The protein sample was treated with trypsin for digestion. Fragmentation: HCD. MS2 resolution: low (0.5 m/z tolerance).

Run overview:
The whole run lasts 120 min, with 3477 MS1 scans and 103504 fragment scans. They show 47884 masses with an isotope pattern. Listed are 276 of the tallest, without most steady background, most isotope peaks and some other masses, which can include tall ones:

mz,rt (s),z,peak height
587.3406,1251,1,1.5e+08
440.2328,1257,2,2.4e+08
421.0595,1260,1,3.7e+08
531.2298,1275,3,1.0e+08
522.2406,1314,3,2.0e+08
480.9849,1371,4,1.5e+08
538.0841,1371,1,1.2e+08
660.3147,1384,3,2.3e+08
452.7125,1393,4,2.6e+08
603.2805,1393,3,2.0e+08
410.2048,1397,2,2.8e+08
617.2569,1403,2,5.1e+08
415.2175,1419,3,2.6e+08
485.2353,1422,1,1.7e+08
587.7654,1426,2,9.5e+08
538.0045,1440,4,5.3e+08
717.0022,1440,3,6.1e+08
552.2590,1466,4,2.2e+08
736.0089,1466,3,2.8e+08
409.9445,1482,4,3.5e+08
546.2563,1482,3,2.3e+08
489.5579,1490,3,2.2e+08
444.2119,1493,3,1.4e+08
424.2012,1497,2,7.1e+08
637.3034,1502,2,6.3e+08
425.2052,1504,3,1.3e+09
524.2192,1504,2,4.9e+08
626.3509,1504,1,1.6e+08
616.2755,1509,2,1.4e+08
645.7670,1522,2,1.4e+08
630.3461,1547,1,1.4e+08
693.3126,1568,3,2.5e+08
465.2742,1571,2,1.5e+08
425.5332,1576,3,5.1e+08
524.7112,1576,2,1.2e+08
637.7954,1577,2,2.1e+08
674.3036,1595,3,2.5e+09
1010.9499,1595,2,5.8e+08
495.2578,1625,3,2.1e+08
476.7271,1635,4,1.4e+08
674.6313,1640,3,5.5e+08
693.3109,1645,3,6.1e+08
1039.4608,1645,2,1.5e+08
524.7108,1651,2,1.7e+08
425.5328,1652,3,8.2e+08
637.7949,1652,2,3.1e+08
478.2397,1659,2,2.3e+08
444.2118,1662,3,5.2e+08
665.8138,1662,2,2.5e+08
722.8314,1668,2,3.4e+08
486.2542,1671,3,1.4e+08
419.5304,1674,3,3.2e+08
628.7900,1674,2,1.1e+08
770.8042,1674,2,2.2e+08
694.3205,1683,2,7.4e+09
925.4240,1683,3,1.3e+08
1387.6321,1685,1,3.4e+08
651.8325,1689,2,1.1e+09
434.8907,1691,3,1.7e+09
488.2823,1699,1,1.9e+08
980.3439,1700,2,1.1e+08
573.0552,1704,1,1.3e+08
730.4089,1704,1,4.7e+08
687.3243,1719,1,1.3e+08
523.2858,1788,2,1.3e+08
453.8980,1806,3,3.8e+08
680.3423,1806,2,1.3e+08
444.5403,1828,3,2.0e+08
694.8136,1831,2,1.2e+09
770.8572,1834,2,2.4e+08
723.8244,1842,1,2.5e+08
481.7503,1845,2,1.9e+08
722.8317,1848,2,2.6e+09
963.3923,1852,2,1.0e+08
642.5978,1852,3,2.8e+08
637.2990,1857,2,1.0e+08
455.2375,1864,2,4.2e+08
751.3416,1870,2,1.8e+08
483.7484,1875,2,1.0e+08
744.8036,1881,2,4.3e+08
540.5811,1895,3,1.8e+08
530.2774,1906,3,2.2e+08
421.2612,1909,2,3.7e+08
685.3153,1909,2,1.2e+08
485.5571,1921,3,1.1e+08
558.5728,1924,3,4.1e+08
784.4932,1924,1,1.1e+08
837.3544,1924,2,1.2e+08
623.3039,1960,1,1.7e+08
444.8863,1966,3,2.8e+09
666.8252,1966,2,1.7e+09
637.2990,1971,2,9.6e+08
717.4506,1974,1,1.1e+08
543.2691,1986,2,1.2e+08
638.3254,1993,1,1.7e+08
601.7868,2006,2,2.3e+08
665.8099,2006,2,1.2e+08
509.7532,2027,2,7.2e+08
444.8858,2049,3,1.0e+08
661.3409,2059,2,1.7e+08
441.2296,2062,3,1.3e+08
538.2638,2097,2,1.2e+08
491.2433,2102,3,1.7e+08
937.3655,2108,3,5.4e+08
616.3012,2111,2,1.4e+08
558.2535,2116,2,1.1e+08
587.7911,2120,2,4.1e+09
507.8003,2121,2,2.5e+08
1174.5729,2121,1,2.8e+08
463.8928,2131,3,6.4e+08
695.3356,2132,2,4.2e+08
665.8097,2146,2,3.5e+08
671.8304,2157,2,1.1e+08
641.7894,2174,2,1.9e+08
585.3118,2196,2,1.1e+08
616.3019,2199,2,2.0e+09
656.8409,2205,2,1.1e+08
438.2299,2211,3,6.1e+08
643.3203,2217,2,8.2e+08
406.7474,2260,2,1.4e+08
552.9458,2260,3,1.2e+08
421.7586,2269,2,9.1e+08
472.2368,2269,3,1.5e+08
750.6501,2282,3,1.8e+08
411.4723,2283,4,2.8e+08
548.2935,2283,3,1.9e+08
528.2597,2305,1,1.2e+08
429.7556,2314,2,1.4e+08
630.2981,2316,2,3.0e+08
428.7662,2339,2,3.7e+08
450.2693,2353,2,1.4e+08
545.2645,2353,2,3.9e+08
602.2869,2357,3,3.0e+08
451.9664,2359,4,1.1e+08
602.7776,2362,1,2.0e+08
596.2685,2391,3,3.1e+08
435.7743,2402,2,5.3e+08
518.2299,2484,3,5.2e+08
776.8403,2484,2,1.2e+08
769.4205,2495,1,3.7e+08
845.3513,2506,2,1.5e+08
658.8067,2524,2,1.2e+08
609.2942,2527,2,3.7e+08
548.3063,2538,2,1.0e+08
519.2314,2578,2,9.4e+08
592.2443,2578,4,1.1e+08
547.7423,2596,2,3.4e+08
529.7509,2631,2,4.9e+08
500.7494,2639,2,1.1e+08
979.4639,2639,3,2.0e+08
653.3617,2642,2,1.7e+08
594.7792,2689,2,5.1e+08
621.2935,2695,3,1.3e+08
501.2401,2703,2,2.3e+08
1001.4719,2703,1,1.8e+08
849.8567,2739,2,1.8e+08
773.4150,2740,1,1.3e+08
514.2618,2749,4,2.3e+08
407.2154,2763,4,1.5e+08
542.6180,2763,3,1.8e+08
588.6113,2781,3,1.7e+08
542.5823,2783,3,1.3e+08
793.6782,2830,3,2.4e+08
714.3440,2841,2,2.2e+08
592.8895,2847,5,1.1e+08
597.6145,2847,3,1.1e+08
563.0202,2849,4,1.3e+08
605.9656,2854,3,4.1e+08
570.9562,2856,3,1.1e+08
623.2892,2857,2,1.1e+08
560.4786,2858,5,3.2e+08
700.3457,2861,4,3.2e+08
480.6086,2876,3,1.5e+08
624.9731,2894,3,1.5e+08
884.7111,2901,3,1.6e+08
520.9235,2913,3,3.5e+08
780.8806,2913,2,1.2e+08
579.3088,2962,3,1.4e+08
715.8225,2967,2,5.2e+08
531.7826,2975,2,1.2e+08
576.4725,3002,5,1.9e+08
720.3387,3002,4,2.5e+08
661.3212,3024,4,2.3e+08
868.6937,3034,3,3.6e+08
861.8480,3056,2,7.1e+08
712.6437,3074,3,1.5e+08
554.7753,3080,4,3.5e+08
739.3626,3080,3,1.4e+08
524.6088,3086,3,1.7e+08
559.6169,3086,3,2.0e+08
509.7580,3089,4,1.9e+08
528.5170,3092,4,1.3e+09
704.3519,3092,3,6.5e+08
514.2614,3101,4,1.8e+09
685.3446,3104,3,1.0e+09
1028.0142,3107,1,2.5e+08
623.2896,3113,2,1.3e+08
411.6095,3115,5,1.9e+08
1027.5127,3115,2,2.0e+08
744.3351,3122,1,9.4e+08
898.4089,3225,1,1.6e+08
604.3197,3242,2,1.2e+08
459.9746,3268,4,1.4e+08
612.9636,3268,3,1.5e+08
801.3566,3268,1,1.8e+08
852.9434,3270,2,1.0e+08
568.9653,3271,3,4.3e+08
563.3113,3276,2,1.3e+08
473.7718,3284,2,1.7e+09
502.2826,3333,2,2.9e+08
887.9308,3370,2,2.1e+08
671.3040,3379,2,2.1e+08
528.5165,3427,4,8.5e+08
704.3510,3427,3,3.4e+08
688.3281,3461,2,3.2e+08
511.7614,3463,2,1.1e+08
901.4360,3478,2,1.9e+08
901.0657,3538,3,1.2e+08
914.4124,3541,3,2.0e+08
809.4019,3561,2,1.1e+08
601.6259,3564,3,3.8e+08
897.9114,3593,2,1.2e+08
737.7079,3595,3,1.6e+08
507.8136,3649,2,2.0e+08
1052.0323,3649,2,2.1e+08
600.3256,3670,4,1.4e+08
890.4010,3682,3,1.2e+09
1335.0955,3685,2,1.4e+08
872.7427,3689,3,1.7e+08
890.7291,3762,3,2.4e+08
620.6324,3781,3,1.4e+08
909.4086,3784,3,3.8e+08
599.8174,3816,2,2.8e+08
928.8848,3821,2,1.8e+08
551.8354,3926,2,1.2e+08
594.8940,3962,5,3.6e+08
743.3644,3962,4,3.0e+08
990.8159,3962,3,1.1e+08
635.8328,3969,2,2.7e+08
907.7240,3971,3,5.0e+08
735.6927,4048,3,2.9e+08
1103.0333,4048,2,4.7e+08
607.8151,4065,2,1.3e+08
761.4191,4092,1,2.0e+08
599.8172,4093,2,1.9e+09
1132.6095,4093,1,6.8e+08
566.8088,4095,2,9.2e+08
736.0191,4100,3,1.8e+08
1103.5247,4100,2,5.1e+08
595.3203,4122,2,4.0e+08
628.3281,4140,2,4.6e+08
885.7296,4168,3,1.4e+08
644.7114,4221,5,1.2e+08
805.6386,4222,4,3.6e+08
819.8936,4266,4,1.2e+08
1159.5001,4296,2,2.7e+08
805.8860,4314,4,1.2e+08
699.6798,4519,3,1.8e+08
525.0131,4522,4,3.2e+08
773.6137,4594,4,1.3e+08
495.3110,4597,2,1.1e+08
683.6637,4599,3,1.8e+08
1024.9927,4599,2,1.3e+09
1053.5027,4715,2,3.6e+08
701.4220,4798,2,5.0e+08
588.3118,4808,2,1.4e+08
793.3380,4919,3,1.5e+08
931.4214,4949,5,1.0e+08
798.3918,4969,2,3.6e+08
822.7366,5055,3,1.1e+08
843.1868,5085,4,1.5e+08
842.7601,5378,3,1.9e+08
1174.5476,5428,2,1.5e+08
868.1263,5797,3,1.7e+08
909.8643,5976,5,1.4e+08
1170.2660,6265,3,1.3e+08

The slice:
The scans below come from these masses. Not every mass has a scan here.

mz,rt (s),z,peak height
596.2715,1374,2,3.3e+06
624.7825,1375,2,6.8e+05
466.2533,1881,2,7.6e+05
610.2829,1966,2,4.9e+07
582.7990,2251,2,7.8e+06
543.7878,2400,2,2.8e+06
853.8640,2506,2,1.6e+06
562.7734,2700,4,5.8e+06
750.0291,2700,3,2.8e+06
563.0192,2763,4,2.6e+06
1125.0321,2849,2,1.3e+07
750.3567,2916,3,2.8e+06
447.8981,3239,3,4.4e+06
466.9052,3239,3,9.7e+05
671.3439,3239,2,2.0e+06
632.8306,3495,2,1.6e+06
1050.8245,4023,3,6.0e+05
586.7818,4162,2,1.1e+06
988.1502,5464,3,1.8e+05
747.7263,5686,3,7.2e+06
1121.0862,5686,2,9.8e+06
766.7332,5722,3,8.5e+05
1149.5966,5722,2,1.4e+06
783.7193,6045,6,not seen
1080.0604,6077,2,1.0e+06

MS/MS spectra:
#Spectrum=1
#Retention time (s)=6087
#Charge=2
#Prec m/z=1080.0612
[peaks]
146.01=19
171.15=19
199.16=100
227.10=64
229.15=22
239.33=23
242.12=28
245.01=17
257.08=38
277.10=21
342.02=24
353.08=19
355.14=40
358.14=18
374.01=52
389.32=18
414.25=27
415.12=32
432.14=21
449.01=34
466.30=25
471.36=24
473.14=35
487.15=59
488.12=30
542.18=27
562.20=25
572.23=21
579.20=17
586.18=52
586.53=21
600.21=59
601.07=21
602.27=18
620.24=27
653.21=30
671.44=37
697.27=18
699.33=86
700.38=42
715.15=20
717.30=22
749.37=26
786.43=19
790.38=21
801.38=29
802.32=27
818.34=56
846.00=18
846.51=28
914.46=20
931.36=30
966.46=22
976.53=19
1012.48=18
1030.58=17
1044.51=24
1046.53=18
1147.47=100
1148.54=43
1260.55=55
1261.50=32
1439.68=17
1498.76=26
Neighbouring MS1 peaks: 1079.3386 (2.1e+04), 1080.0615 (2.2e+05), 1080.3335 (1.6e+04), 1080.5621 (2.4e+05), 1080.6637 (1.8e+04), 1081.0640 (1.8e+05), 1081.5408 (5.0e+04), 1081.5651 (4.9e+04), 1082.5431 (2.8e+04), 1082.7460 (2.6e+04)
Peak labels: a2 199.16 | b2 227.10 | b3 342.02 | a5 572.23 | b5 600.21 | b5 13C 601.07 | b6 699.33 | b6 13C 700.38 | a7 818.34 | b7 846.51 | y9 1012.48 | b10 1147.47 | b10 13C 1148.54 | b11 1260.55 | b11 13C 1261.50 | b13-H2O 1498.76
Candidate: ILDEEVFEGDIQQLLIIGD
Confidence: low, 55%

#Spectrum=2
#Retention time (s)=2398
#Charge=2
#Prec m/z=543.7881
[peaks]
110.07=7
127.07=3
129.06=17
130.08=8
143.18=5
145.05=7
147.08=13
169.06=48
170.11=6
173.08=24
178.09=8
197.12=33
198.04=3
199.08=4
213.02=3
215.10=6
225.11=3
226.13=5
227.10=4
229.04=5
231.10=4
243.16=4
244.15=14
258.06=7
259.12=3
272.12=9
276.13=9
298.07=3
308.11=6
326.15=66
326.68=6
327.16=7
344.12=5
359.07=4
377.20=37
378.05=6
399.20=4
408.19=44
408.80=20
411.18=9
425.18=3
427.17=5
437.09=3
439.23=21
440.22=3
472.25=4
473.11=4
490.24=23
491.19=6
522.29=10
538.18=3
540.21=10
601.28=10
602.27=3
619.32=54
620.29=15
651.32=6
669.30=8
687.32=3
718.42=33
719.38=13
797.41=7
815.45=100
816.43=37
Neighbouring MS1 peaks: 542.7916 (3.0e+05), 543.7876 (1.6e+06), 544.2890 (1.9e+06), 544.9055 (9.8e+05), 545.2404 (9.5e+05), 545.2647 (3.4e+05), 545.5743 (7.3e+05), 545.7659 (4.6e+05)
Peak labels: y1-H2O 129.06 | a2 145.05 | y1 147.08 | b2 173.08 | a3 244.15 | y2-H2O 258.06 | b3 272.12 | y2 276.13 | y3 377.20 | y3 13C 378.05 | y7 2+ 408.19 | y4-H2O 472.25 | y4 490.24 | y4 13C 491.19 | y5-H2O 601.28 | y5 619.32 | y5 13C 620.29 | y6 718.42 | y6 13C 719.38 | y7-H2O 797.41 | y7 815.45 | y7 13C 816.43
Candidate: DGVPVEITEK
Confidence: high, 99%

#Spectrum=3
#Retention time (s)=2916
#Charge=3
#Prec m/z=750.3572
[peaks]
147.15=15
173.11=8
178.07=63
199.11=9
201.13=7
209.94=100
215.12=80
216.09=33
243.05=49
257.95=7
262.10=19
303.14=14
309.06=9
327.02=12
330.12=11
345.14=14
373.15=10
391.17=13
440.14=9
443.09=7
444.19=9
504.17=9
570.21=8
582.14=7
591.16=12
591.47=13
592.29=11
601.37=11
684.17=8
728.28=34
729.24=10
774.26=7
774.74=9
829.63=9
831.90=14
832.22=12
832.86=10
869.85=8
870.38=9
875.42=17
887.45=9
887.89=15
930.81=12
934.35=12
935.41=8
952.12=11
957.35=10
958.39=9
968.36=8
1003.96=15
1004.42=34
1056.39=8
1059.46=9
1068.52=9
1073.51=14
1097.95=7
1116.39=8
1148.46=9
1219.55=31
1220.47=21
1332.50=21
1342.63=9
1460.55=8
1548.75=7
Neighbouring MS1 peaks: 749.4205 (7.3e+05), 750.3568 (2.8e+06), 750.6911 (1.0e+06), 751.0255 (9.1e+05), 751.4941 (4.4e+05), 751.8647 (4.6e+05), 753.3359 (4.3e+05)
Peak labels: y1 147.15 | a2 215.12 | b2 243.05 | y2 262.10 | b3 330.12 | y3-H2O 373.15 | y3 391.17 | b4-H2O 440.14 | y4 504.17 | b5-NH3 570.21 | y5 591.16 | y10-H2O 2+ 601.37 | b6-H2O 684.17 | y6 728.28 | y6 13C 729.24 | y13 2+ 774.74 | y14 2+ 831.90 | y7 875.42 | y15-H2O 2+ 887.45 | y17 2+ 1003.96 | y8 1004.42 | y18-H2O 2+ 1059.46 | y18 2+ 1068.52 | y10 1219.55 | y10 13C 1220.47 | y11 1332.50
Candidate: IESQEN(+0.98)SKLSQEFHSLEDK
Confidence: medium, 80%
Could also be: IESQENSKLSQ(+0.98)EFHSLEDK, very low, 10%
The doubt is over which residue is modified.

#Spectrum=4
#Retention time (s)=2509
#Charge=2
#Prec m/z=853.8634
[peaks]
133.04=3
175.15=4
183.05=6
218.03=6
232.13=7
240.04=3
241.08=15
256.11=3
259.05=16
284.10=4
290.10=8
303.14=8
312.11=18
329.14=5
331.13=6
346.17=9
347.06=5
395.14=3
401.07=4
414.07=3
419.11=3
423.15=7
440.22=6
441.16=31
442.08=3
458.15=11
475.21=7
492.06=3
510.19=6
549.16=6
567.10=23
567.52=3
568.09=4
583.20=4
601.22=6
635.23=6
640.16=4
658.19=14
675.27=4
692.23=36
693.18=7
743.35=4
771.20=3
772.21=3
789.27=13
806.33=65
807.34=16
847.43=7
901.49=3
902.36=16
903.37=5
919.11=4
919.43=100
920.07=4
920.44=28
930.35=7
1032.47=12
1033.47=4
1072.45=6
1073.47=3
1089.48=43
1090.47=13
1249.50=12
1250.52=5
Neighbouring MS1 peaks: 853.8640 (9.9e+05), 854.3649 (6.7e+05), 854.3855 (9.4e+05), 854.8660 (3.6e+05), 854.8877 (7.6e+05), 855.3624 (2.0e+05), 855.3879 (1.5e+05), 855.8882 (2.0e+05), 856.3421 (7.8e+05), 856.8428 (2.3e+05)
Peak labels: y1 175.15 | b2-NH3 183.05 | y2 232.13 | b3-NH3 312.11 | y3 346.17 | b4-H2O 440.22 | b4-NH3 441.16 | b4-NH3 13C 442.08 | b4 458.15 | y4 475.21 | b5-NH3 601.22 | y5 635.23 | b6-NH3 658.19 | y6 692.23 | y6 13C 693.18 | b7-NH3 771.20 | y7-NH3 789.27 | y7 806.33 | y7 13C 807.34 | b8 901.49 | y8-NH3 902.36 | y8-NH3 13C 903.37 | y8 919.43 | y9 1032.47 | y9 13C 1033.47 | y10 1089.48 | y10 13C 1090.47 | y11 1249.50 | y11 13C 1250.52
Candidate: QAEEC(+57.02)GILNGC(+57.02)ENGR
Confidence: high, 99%

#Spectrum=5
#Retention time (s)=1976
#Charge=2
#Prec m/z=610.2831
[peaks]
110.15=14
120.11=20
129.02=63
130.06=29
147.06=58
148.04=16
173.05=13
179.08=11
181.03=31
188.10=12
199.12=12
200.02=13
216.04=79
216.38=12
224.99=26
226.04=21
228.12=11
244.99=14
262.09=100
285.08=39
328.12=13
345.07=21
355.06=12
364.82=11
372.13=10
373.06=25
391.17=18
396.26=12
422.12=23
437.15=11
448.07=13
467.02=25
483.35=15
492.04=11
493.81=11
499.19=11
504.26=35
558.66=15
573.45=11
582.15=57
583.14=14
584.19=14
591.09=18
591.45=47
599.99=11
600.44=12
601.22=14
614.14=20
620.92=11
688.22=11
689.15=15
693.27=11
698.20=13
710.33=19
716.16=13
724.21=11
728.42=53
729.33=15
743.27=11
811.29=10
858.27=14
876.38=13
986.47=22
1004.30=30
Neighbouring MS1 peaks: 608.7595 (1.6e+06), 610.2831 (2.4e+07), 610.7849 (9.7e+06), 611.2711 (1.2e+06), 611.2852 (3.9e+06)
Peak labels: imm(H) 110.15 | imm(F) 120.11 | y1-H2O 129.02 | y1 147.06 | a2 188.10 | b2-NH3 199.12 | b2 216.04 | y2 262.09 | b3-NH3 328.12 | b3 345.07 | y6 2+ 364.82 | y3 391.17 | b4 492.04 | y4 504.26 | y5 591.45 | b6-H2O 698.20 | y6-H2O 710.33 | b6 716.16 | y6 728.42 | y6 13C 729.33 | b7-H2O 811.29 | y8 1004.30
Candidate: SQEFHSLEDK
Confidence: high, 99%

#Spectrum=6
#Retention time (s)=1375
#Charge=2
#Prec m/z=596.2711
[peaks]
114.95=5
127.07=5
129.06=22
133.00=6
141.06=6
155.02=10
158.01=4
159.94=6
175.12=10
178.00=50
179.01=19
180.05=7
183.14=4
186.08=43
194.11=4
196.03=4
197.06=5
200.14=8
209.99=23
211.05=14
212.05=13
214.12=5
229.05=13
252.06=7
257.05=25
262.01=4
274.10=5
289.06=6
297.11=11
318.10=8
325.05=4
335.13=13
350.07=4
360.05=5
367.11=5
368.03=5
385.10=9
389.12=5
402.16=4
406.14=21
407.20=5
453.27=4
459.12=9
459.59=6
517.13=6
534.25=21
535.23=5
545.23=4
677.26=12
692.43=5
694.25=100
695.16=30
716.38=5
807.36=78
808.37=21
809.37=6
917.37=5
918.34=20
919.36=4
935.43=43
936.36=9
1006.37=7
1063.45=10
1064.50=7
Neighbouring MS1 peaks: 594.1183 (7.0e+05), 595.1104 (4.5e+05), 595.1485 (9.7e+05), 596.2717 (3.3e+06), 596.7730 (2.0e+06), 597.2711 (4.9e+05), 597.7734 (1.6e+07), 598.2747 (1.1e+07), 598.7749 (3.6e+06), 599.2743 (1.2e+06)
Peak labels: b2 129.06 | y1 175.12 | b3 186.08 | a4 229.05 | b4 257.05 | y2-NH3 318.10 | y2 335.13 | b5-H2O 367.11 | b5 385.10 | y3-NH3 389.12 | y3 406.14 | y3 13C 407.20 | y4-NH3 517.13 | y4 534.25 | y4 13C 535.23 | y5-NH3 677.26 | y5 694.25 | y5 13C 695.16 | y6 807.36 | y6 13C 808.37 | y7-H2O 917.37 | y7-NH3 918.34 | y7-NH3 13C 919.36 | y7 935.43 | y7 13C 936.36 | y8 1006.37 | y9 1063.45 | y9 13C 1064.50
Candidate: GAGAQIC(+57.02)QAC(+57.02)R
Confidence: high, 99%

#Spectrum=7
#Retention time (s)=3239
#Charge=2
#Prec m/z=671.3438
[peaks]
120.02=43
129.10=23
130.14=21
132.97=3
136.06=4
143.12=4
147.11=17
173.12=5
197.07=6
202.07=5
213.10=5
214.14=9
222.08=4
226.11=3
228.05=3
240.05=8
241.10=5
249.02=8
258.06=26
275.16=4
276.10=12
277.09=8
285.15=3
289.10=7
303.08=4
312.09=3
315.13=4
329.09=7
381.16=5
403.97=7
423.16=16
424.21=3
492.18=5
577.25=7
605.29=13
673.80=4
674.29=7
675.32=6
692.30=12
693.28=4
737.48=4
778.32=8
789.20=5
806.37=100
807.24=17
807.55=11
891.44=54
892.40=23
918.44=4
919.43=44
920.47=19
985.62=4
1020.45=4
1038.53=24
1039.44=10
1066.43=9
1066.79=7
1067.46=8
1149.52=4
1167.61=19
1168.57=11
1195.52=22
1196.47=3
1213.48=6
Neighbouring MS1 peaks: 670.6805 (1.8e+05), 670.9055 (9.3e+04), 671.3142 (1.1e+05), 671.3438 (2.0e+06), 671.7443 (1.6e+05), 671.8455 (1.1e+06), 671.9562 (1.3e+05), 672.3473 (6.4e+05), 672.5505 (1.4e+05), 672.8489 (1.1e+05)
Peak labels: imm(F) 120.02 | y1-H2O 129.10 | imm(Y) 136.06 | y1 147.11 | b2-NH3 197.07 | b2 214.14 | y2-H2O 258.06 | y2 276.10 | b3-NH3 312.09 | b3 329.09 | y3 423.16 | y3 13C 424.21 | b4 492.18 | a5 577.25 | b5 605.29 | b6-H2O 674.29 | b6 692.30 | b6 13C 693.28 | y6 737.48 | a7 778.32 | b7 806.37 | b7 13C 807.24 | a8 891.44 | b8 919.43 | b8 13C 920.47 | a9 1038.53 | b9 1066.43 | a10 1167.61 | b10 1195.52 | b10 13C 1196.47
Candidate: GRDYLSNIFEK
Confidence: high, 99%

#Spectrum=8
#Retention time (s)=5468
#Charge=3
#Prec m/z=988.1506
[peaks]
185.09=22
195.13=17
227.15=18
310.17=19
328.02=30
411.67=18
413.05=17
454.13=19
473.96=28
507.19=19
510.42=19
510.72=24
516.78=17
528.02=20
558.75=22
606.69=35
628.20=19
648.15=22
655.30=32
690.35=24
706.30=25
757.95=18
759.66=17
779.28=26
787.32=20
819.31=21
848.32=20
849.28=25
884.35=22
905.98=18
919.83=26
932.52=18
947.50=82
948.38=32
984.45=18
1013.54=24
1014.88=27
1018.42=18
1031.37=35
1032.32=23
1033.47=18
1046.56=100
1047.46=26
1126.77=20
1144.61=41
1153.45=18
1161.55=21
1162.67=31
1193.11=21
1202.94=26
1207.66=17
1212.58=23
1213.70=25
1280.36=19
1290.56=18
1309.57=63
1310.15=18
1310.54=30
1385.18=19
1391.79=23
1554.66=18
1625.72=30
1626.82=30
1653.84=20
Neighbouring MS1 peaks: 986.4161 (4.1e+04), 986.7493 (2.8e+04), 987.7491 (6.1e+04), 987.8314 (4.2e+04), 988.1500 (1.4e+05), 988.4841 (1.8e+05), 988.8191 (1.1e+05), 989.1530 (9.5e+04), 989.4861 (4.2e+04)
Peak labels: y10 2+ 606.69 | b5 648.15 | y11 2+ 655.30 | b7 848.32 | b8 947.50 | b8 13C 948.38 | y8 1018.42 | b9 or b18 2+ 1046.56 | b10-NH3 1144.61 | b10 1161.55 | y10 1212.58 | b11 1290.56 | y11 1309.57 | b12 or y12-NH3 1391.79 | b13 1554.66 | b14 1653.84
Candidate: RPC(+57.02)FSSLVVDETYVPPPFSDDKFIF
Confidence: high, 99%

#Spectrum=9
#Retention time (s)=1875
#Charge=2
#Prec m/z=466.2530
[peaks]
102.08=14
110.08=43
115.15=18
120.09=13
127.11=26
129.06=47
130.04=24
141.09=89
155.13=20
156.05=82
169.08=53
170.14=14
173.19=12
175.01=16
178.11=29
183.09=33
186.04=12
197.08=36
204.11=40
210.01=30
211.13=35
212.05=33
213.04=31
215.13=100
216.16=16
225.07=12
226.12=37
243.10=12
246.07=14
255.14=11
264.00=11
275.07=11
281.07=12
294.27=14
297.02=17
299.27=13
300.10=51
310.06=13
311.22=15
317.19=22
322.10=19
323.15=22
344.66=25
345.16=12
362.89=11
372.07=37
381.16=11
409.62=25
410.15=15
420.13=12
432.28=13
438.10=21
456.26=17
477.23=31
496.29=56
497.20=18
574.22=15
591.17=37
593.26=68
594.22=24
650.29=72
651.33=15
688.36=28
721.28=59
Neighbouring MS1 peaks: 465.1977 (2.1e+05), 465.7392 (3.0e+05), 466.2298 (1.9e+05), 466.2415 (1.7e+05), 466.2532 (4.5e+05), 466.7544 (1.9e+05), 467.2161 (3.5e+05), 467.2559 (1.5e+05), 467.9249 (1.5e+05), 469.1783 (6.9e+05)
Peak labels: imm(H) 110.08 | y1 156.05 | a2 183.09 | b2 211.13 | y3 300.10 | a4 311.22 | y4-H2O 381.16 | y5 496.29 | y5 13C 497.20 | y6 593.26 | y6 13C 594.22 | y7 650.29 | y7 13C 651.33 | y8 721.28
Candidate: LPAGPPVSGH
Confidence: high, 99%

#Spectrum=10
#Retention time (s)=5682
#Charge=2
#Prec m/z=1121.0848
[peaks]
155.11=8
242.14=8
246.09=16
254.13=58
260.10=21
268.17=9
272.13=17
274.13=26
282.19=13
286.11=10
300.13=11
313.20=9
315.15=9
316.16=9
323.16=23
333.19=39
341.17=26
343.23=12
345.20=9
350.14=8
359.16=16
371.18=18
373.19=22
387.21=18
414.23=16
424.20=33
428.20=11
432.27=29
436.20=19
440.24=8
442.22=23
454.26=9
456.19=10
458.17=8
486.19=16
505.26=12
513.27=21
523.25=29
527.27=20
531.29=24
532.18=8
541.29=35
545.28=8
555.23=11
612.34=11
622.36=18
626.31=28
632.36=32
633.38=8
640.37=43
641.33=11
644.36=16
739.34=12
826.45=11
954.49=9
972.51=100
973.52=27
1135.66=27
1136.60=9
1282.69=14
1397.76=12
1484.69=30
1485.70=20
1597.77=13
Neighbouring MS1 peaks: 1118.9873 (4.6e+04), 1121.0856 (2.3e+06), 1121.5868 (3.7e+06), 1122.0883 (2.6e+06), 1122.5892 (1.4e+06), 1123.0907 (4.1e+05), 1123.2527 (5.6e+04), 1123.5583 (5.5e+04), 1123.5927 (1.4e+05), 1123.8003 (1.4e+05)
Peak labels: b2-H2O 155.11 | b3-H2O 254.13 | b3 272.13 | y2-H2O 315.15 | y2 333.19 | a4 343.23 | b4 371.18 | y3-H2O 414.23 | y3 432.27 | b5-H2O or y4-H2O 513.27 | b5 or y4 531.29 | b6-H2O 626.31 | y5 632.36 | y5 13C 633.38 | b6 644.36 | b7-H2O 739.34 | b8-H2O 826.45 | y9-H2O 954.49 | y9 972.51 | y9 13C 973.52 | y10 1135.66 | y10 13C 1136.60 | y11 1282.69 | y12 1397.76 | y13 1484.69 | y13 13C 1485.70 | y14 1597.77
Candidate: ATVVC(+57.02)LISDFYPGSVTVVWK
Confidence: high, 99%

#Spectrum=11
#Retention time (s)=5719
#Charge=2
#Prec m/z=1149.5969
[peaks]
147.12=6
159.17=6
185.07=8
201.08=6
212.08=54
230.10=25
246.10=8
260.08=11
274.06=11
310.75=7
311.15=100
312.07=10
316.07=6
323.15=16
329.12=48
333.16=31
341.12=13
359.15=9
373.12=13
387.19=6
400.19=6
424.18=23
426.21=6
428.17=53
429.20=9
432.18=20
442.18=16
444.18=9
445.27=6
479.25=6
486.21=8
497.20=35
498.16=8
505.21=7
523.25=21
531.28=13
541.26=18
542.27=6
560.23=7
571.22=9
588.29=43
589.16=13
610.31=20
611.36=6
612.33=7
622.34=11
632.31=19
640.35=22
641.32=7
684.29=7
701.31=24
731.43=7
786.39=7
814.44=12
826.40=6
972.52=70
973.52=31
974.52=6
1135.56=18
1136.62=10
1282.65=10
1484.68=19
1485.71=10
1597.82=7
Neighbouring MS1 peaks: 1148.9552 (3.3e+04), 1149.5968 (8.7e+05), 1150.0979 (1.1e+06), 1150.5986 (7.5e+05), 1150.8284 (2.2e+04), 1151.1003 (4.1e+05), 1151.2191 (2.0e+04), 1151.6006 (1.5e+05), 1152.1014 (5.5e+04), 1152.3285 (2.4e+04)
Against scan 10, this peptide measures about 57.02 Da heavier. The peaks in common include that scan's y2, y3, y5, y9, y10, y11, y13 and y14. Moved by the same mass: that scan's b3 to 329.12, b4 to 428.17, b6 to 701.31.
Peak labels: y1 147.12 | imm(W) 159.17 | b2-H2O 212.08 | b2 230.10 | b3-H2O 311.15 | y2-NH3 316.07 | b3 329.12 | y2 333.16 | a4 400.19 | b4 428.17 | b4 13C 429.20 | y3 432.18 | y4 531.28 | a5 560.23 | b5-NH3 571.22 | b5 588.29 | b5 13C 589.16 | y5 632.31 | b6-NH3 684.29 | b6 701.31 | y6 731.43 | a7 786.39 | b7 814.44 | y9 972.52 | y9 13C 973.52 | y10 1135.56 | y10 13C 1136.62 | y11 1282.65 | y13 1484.68 | y13 13C 1485.71 | y14 1597.82
Candidate: (+57.02)-ATVVC(+57.02)LISDFYPGSVTVVWK
Confidence: medium, 75%

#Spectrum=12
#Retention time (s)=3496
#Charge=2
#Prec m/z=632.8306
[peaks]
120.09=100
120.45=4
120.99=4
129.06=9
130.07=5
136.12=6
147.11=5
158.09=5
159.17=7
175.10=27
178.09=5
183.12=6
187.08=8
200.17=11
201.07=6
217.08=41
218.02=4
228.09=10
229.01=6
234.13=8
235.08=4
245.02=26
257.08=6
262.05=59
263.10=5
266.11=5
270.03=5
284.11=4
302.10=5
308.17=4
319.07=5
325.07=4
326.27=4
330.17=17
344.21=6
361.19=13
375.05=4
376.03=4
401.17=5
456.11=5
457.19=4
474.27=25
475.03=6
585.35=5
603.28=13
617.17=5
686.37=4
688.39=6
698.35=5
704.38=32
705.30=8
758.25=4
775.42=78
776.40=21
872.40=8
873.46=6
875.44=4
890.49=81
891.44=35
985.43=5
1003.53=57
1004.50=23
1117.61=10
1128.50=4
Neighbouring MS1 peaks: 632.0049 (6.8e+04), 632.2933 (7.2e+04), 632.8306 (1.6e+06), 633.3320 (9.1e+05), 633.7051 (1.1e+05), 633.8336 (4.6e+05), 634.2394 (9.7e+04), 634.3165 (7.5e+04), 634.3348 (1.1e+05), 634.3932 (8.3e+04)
Peak labels: y1-NH3 158.09 | y1 175.10 | a2 234.13 | b2-NH3 245.02 | y2-NH3 257.08 | b2 262.05 | y3-NH3 344.21 | y3 361.19 | b3 375.05 | y4 474.27 | y5-H2O 585.35 | y5 603.28 | y6-H2O 686.37 | y6 704.38 | y6 13C 705.30 | y7 775.42 | y7 13C 776.40 | y8-H2O 872.40 | y8 890.49 | y8 13C 891.44 | y9-H2O 985.43 | y9 1003.53 | y9 13C 1004.50 | y10 1117.61
Candidate: FNLDATELSVR
Confidence: high, 99%

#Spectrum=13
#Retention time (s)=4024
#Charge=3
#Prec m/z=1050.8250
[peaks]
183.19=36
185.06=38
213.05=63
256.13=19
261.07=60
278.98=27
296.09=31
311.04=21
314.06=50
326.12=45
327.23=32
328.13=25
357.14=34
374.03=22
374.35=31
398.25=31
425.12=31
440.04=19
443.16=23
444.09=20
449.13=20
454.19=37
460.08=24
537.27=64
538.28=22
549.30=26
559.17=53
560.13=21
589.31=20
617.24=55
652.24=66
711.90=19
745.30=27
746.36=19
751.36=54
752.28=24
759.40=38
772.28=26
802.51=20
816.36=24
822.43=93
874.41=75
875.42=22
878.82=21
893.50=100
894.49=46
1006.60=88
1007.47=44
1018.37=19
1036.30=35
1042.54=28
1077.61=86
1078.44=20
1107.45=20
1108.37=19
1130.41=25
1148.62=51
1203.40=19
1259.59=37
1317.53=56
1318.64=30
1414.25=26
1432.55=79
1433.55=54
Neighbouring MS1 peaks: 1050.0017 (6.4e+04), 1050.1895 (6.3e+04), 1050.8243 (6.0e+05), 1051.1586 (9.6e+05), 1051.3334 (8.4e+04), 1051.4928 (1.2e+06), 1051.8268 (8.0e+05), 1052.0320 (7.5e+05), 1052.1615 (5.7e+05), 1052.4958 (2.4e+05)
Peak labels: a2 185.06 | b2 213.05 | y2 261.07 | b3 326.12 | y3 374.35 | b5 454.19 | y4 537.27 | y4 13C 538.28 | a6 589.31 | b6 617.24 | y5 652.24 | b7 745.30 | y6 751.36 | y6 13C 752.28 | y15-H2O 2+ 802.51 | y7 822.43 | b8 874.41 | y8 893.50 | y8 13C 894.49 | y9 1006.60 | y9 13C 1007.47 | b10 1042.54 | y10 1077.61 | y10 13C 1078.44 | y11 1148.62 | y22 2+ 1203.40 | b12 1317.53 | b12 13C 1318.64 | b13 1432.55 | b13 13C 1433.55
Candidate: DPIAGYKEPAC(+57.02)DDPDTEQAALAAVDYINK
Confidence: high, 99%

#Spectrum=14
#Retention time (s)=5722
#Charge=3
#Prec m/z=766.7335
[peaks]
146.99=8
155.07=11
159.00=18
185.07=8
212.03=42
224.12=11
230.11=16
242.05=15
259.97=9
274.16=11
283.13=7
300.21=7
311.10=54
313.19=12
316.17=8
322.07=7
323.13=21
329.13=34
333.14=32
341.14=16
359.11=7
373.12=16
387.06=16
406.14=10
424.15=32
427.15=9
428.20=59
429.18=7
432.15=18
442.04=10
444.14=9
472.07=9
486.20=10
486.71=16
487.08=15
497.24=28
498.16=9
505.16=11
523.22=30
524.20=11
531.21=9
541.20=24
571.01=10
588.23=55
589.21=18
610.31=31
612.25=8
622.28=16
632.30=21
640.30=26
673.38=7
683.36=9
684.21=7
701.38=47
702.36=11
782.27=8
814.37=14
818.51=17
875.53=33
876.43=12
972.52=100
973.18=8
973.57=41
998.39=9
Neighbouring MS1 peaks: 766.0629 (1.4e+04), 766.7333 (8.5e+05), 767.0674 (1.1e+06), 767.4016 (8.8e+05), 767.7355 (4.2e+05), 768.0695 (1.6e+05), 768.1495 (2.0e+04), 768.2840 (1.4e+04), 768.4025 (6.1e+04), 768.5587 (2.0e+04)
Compared with scan 10, this peptide measures about 57.02 Da heavier. Shared peaks include that scan's y2, y3, y5 and y9. Shifted by that mass: that scan's b3 to 329.13, b4 to 428.20, b6 to 701.38.
Peak labels: y1 146.99 | imm(W) 159.00 | b2-H2O 212.03 | b2 230.11 | b3-H2O 311.10 | b3 329.13 | y2 333.14 | b4 428.20 | b4 13C 429.18 | y3 432.15 | y9 2+ 486.71 | y4 531.21 | b5 588.23 | b5 13C 589.21 | y5 632.30 | a6 673.38 | b6-H2O 683.36 | b6 701.38 | b6 13C 702.36 | b7 814.37 | y7 818.51 | y8 875.53 | y8 13C 876.43 | y9 972.52 | b9-H2O 998.39
Candidate: (+57.02)-ATVVC(+57.02)LISDFYPGSVTVVWK
Confidence: medium, 75%

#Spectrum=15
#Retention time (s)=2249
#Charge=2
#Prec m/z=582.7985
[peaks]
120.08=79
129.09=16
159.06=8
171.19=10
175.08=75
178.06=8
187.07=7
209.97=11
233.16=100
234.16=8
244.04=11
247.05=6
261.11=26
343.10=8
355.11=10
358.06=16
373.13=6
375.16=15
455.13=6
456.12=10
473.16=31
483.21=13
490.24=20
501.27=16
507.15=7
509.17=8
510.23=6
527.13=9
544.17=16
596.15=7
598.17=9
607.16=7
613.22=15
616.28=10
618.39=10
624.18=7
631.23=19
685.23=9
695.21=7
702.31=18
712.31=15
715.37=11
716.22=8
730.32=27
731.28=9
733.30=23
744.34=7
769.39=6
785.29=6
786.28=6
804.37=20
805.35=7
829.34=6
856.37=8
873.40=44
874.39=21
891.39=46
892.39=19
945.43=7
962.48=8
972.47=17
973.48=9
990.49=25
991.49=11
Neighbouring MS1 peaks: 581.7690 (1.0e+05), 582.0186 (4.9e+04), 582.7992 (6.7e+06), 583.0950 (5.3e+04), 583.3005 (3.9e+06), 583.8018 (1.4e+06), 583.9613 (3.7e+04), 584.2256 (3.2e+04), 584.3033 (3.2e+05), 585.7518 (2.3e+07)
Peak labels: y2 175.08 | a2 233.16 | b2 261.11 | b3-NH3 358.06 | b3 375.16 | b4-NH3 473.16 | b4 490.24 | y10 2+ 509.17 | b5 618.39 | b6-H2O 715.37 | b6 733.30 | b7-H2O 786.28 | b7 804.37 | b7 13C 805.35 | b8-H2O 873.40 | b8 891.39 | b8 13C 892.39 | a9 962.48 | b9-H2O 972.47 | b9 990.49 | b9 13C 991.49
Candidate: FINDKDASVVG
Confidence: high, 99%

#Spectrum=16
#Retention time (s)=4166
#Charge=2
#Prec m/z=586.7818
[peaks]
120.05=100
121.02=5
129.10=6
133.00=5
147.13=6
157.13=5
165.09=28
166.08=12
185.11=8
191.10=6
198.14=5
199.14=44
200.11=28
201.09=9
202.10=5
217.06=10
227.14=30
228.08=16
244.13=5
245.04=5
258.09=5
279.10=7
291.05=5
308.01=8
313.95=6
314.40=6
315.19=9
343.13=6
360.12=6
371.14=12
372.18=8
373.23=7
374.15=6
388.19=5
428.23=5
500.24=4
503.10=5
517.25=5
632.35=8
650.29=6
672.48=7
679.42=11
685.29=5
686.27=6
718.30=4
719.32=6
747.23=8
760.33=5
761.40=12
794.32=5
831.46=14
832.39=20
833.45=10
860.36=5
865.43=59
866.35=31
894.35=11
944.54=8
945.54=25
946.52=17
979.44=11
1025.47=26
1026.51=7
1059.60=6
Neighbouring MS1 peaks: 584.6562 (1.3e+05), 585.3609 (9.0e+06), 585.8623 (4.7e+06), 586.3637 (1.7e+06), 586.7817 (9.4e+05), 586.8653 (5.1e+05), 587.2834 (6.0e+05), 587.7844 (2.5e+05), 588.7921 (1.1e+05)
Peak labels: y1 166.08 | y2 279.10 | b2 308.01 | b5-H2O 632.35 | b5 650.29 | y5 679.42 | a6 719.32 | b6 747.23 | y6 794.32 | y7 865.43 | y7 13C 866.35 | b7 894.35 | a8 979.44 | y8 1025.47 | y8 13C 1026.51
Candidate: FC(+57.02)ADRPFLF
Confidence: high, 99%

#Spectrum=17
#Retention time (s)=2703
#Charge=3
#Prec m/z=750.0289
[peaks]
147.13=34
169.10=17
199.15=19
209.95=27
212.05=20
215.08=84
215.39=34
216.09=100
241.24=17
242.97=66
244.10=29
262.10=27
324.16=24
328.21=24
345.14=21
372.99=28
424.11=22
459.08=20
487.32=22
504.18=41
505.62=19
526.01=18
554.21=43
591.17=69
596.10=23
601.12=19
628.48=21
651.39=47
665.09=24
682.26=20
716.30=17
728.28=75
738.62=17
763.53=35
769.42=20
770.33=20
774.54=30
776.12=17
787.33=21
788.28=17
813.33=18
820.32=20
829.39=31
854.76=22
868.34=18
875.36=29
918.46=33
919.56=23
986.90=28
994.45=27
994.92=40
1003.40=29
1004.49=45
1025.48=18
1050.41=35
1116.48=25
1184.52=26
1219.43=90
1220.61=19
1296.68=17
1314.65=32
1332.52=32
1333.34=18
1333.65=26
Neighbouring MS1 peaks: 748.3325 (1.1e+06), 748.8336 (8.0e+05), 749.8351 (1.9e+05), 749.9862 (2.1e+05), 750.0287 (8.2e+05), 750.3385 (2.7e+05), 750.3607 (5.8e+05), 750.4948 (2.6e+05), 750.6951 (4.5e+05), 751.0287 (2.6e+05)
Compared with scan 5, this peptide measures about 1028.51 Da heavier. Shared peaks include scan 5's y1, y2, y4, y5, y6 and y8.
Peak labels: y1 147.13 | a2 215.08 | b2 242.97 | y2 262.10 | y4 504.18 | y5 591.17 | y6 728.28 | b7-H2O 770.33 | y13 2+ 774.54 | b14-H2O 2+ 820.32 | b14 2+ 829.39 | y7 875.36 | y17-H2O 2+ or b17 2+ 994.45 | y17 2+ 1003.40 | y8 1004.49 | b10 1116.48 | y10 1219.43 | y10 13C 1220.61 | y11 1332.52 | y11 13C 1333.34
Candidate: IESQENSKLSQEFHSLEDK
Confidence: high, 99%

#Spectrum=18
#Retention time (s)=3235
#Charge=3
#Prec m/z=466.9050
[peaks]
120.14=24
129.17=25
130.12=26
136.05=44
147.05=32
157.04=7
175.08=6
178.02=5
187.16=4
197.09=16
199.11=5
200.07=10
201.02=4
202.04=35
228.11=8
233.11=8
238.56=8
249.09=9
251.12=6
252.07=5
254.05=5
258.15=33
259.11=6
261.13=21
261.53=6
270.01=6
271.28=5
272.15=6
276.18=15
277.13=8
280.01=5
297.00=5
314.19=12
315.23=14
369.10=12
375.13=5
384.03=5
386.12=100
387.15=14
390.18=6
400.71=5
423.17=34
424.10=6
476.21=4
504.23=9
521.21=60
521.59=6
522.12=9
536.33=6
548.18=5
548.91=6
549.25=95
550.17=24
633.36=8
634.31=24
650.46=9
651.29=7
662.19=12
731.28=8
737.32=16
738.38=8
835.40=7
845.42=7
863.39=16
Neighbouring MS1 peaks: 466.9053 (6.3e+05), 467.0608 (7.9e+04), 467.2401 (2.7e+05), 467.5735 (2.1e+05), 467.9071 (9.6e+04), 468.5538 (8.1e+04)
Compared with scan 7, the neutral mass is about 57.02 Da heavier. Recurring here: scan 7's y1, y2, y3 and y6. Shifted by that mass: scan 7's b3 to 386.12, b4 to 549.25, b5 to 662.19, b7 to 863.39.
Peak labels: imm(F) 120.14 | imm(Y) 136.05 | y1 147.05 | b2-NH3 254.05 | y2 276.18 | y6 2+ or b3-NH3 369.10 | b6 2+ 375.13 | b3 386.12 | b3 13C 387.15 | y3 423.17 | y3 13C 424.10 | a4 521.21 | y4 536.33 | b4 549.25 | b4 13C 550.17 | b5 662.19 | b6-H2O 731.28 | y6 737.32 | y6 13C 738.38 | b7 863.39
Candidate: (+57.02)-GRDYLSNIFEK
Confidence: medium, 70%

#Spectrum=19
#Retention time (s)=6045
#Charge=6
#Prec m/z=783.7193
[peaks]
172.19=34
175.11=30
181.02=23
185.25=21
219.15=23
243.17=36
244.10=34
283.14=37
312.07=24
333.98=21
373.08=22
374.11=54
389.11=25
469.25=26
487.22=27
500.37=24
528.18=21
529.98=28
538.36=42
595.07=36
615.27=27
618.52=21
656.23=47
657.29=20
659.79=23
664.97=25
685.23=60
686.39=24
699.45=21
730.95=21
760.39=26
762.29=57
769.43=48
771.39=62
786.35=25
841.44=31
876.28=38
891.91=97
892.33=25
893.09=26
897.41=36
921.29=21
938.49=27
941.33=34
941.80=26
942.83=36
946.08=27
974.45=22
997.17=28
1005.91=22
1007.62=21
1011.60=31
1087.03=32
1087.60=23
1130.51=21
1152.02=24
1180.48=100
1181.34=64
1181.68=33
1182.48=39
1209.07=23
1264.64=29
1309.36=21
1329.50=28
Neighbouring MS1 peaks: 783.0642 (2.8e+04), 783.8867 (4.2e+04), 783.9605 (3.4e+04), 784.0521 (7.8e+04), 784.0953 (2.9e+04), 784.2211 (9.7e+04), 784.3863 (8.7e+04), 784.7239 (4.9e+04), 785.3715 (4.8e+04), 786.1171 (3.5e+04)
Peak labels: no ion series assigned
Candidate: no reliable match

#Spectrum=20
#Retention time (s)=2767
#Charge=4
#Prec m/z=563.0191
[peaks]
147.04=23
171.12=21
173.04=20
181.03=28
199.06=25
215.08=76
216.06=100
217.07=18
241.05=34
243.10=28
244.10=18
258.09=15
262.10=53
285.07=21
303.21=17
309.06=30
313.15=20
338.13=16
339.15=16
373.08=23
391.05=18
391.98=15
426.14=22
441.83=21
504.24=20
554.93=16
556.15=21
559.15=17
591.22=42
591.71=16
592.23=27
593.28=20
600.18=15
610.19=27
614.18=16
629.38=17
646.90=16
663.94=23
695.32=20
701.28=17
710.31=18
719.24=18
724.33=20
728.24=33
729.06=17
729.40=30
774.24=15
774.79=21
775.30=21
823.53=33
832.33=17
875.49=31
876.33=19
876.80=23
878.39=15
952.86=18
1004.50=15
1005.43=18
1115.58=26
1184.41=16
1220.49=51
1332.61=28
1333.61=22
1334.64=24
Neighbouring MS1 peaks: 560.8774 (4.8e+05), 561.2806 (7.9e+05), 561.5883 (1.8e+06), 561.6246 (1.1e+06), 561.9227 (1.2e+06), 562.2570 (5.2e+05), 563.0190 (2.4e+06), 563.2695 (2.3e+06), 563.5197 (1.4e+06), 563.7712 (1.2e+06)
Against scan 17, the neutral mass is about 0.98 Da heavier. Shared peaks include that scan's y2, y4, y5, y6, y7, y8, y11 and y13 2+.
Peak labels: y1 147.04 | a2 215.08 | b2 243.10 | y2 262.10 | y3 391.05 | y4 504.24 | y14 3+ 554.93 | y5 591.22 | y10 2+ 610.19 | y6-H2O 710.31 | y6 728.24 | y6 13C 729.06 | y13 2+ 774.24 | y14 2+ 832.33 | y7 875.49 | y7 13C 876.33 | y8 1004.50 | y11 1332.61 | y11 13C 1333.61
Candidate: IESQEN(+0.98)SKLSQEFHSLEDK
Confidence: low, 55%
Could also be: IESQ(+0.98)ENSKLSQEFHSLEDK, very low, 20%; IESQENSKLSQ(+0.98)EFHSLEDK, very low, 10%
The doubt is over which residue is modified.

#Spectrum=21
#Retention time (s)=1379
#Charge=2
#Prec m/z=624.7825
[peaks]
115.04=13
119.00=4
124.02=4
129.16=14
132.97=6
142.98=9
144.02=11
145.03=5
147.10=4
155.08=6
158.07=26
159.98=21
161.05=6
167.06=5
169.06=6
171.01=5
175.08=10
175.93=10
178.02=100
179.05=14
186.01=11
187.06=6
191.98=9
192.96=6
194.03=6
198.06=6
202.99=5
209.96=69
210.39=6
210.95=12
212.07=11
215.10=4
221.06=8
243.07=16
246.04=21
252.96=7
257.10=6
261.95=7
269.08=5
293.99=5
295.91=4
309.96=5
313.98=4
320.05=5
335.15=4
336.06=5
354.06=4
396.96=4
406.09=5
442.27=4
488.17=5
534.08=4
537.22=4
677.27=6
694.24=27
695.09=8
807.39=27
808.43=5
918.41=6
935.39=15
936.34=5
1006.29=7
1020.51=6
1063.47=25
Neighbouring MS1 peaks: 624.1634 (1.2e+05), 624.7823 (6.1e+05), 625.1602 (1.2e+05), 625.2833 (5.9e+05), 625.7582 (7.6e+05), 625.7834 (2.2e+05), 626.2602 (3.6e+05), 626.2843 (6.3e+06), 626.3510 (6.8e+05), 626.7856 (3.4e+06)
Relative to scan 6, this peptide measures about 57.02 Da heavier. Shared peaks include scan 6's y1, y2, y3, y4, y5, y6, y7 and y9. Shifted by that mass: that scan's b2 to 186.01, b3 to 243.07, b4 to 313.98, b5 to 442.27.
Peak labels: b1 115.04 | a2 or y1-NH3 158.07 | y1 175.08 | b2 186.01 | a3 215.10 | b3 243.07 | b4 313.98 | y2 335.15 | y3 406.09 | b5 442.27 | y4 534.08 | b6-H2O 537.22 | y5-NH3 677.27 | y5 694.24 | y5 13C 695.09 | y6 807.39 | y6 13C 808.43 | y7-NH3 918.41 | y7 935.39 | y7 13C 936.34 | y9 1063.47
Candidate: (+57.02)-GAGAQIC(+57.02)QAC(+57.02)R
Confidence: fairly high, 85%

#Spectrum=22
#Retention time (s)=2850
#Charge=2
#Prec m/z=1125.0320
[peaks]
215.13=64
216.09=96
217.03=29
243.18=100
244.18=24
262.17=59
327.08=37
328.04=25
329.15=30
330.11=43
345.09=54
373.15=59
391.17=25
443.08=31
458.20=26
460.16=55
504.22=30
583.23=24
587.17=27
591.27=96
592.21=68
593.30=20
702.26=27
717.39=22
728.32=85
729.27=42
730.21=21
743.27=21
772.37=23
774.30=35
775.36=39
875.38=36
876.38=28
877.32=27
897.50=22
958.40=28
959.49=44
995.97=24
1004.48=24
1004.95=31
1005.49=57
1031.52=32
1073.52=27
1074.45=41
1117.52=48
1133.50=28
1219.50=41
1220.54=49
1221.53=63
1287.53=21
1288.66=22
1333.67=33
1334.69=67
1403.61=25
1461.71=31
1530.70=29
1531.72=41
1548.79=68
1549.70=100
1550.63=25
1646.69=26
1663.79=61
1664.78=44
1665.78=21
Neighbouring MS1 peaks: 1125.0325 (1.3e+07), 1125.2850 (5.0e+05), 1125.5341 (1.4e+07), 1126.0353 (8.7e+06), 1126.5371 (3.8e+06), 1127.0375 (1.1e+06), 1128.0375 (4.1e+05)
Relative to scan 17, the neutral mass is about 0.98 Da heavier. Recurring here: scan 17's b2, y2, y4, y5, y6, y7 and y8.
Peak labels: a2 215.13 | b2 243.18 | y2 262.17 | b3 330.11 | y3 391.17 | b4 458.20 | y4 504.22 | b5 587.17 | y5 591.27 | y6 728.32 | y6 13C 729.27 | y13 2+ 775.36 | y7 875.38 | y8 1004.48 | y9 1133.50 | y10 1220.54 | y11 1333.67 | y12 1461.71 | y13-H2O 1530.70 | y13 1548.79
Candidate: IESQENSKLSQ(+0.98)EFHSLEDK
Confidence: medium, 70%
Could also be: IESQEN(+0.98)SKLSQEFHSLEDK, very low, 25%
The doubt is over which residue is modified.

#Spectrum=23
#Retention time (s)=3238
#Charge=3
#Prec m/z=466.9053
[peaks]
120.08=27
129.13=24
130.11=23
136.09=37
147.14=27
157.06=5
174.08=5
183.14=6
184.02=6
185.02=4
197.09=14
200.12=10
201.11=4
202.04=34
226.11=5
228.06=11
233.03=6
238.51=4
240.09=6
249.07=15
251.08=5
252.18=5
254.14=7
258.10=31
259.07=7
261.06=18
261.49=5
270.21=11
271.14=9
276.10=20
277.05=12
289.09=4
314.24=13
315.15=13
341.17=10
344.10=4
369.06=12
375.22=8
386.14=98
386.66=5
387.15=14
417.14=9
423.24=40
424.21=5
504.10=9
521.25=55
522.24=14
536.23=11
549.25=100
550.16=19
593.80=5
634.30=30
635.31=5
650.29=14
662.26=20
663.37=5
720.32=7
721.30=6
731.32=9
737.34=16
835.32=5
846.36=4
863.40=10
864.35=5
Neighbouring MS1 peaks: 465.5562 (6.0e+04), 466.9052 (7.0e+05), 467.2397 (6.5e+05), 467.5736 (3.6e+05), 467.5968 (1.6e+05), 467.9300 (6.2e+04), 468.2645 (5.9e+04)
Relative to scan 7, the neutral mass is about 57.02 Da heavier. Shared peaks include scan 7's y1, y2, y3 and y6. Moved by the same mass: that scan's b3 to 386.14, b4 to 549.25, b5 to 662.26, b7 to 863.40.
Peak labels: imm(F) 120.08 | y1-H2O 129.13 | imm(Y) 136.09 | y1 147.14 | b2-NH3 254.14 | y2-H2O 258.10 | y2 276.10 | y6 2+ or b3-NH3 369.06 | b6 2+ 375.22 | b3 386.14 | y3 423.24 | y3 13C 424.21 | a4 521.25 | y4 536.23 | b4 549.25 | b4 13C 550.16 | y5 650.29 | b5 662.26 | b5 13C 663.37 | y6-NH3 720.32 | b6-H2O 731.32 | y6 737.34 | b7-NH3 846.36 | b7 863.40 | b7 13C 864.35
Candidate: (+57.02)-GRDYLSNIFEK
Confidence: medium, 70%

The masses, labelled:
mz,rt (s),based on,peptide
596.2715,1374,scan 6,GAGAQIC(+57.02)QAC(+57.02)R
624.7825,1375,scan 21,(+57.02)-GAGAQIC(+57.02)QAC(+57.02)R
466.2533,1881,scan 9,LPAGPPVSGH
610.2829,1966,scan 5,SQEFHSLEDK
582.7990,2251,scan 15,FINDKDASVVG
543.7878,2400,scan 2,DGVPVEITEK
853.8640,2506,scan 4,QAEEC(+57.02)GILNGC(+57.02)ENGR
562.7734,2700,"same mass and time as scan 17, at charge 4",IESQENSKLSQEFHSLEDK
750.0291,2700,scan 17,IESQENSKLSQEFHSLEDK
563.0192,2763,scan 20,IESQEN(+0.98)SKLSQEFHSLEDK (site uncertain)
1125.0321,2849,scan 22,IESQENSKLSQ(+0.98)EFHSLEDK (site uncertain)
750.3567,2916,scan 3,IESQEN(+0.98)SKLSQEFHSLEDK (site uncertain)
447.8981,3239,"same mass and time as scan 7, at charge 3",GRDYLSNIFEK
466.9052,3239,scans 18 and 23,(+57.02)-GRDYLSNIFEK (uncertain)
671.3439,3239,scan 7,GRDYLSNIFEK
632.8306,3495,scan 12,FNLDATELSVR
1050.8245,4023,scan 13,DPIAGYKEPAC(+57.02)DDPDTEQAALAAVDYINK
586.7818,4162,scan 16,FC(+57.02)ADRPFLF
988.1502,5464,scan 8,RPC(+57.02)FSSLVVDETYVPPPFSDDKFIF
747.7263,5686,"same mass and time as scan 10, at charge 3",ATVVC(+57.02)LISDFYPGSVTVVWK
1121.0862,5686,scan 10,ATVVC(+57.02)LISDFYPGSVTVVWK
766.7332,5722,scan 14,(+57.02)-ATVVC(+57.02)LISDFYPGSVTVVWK (uncertain)
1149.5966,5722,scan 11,(+57.02)-ATVVC(+57.02)LISDFYPGSVTVVWK (uncertain)
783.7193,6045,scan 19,no label
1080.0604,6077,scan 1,ILDEEVFEGDIQQLLIIGD (uncertain)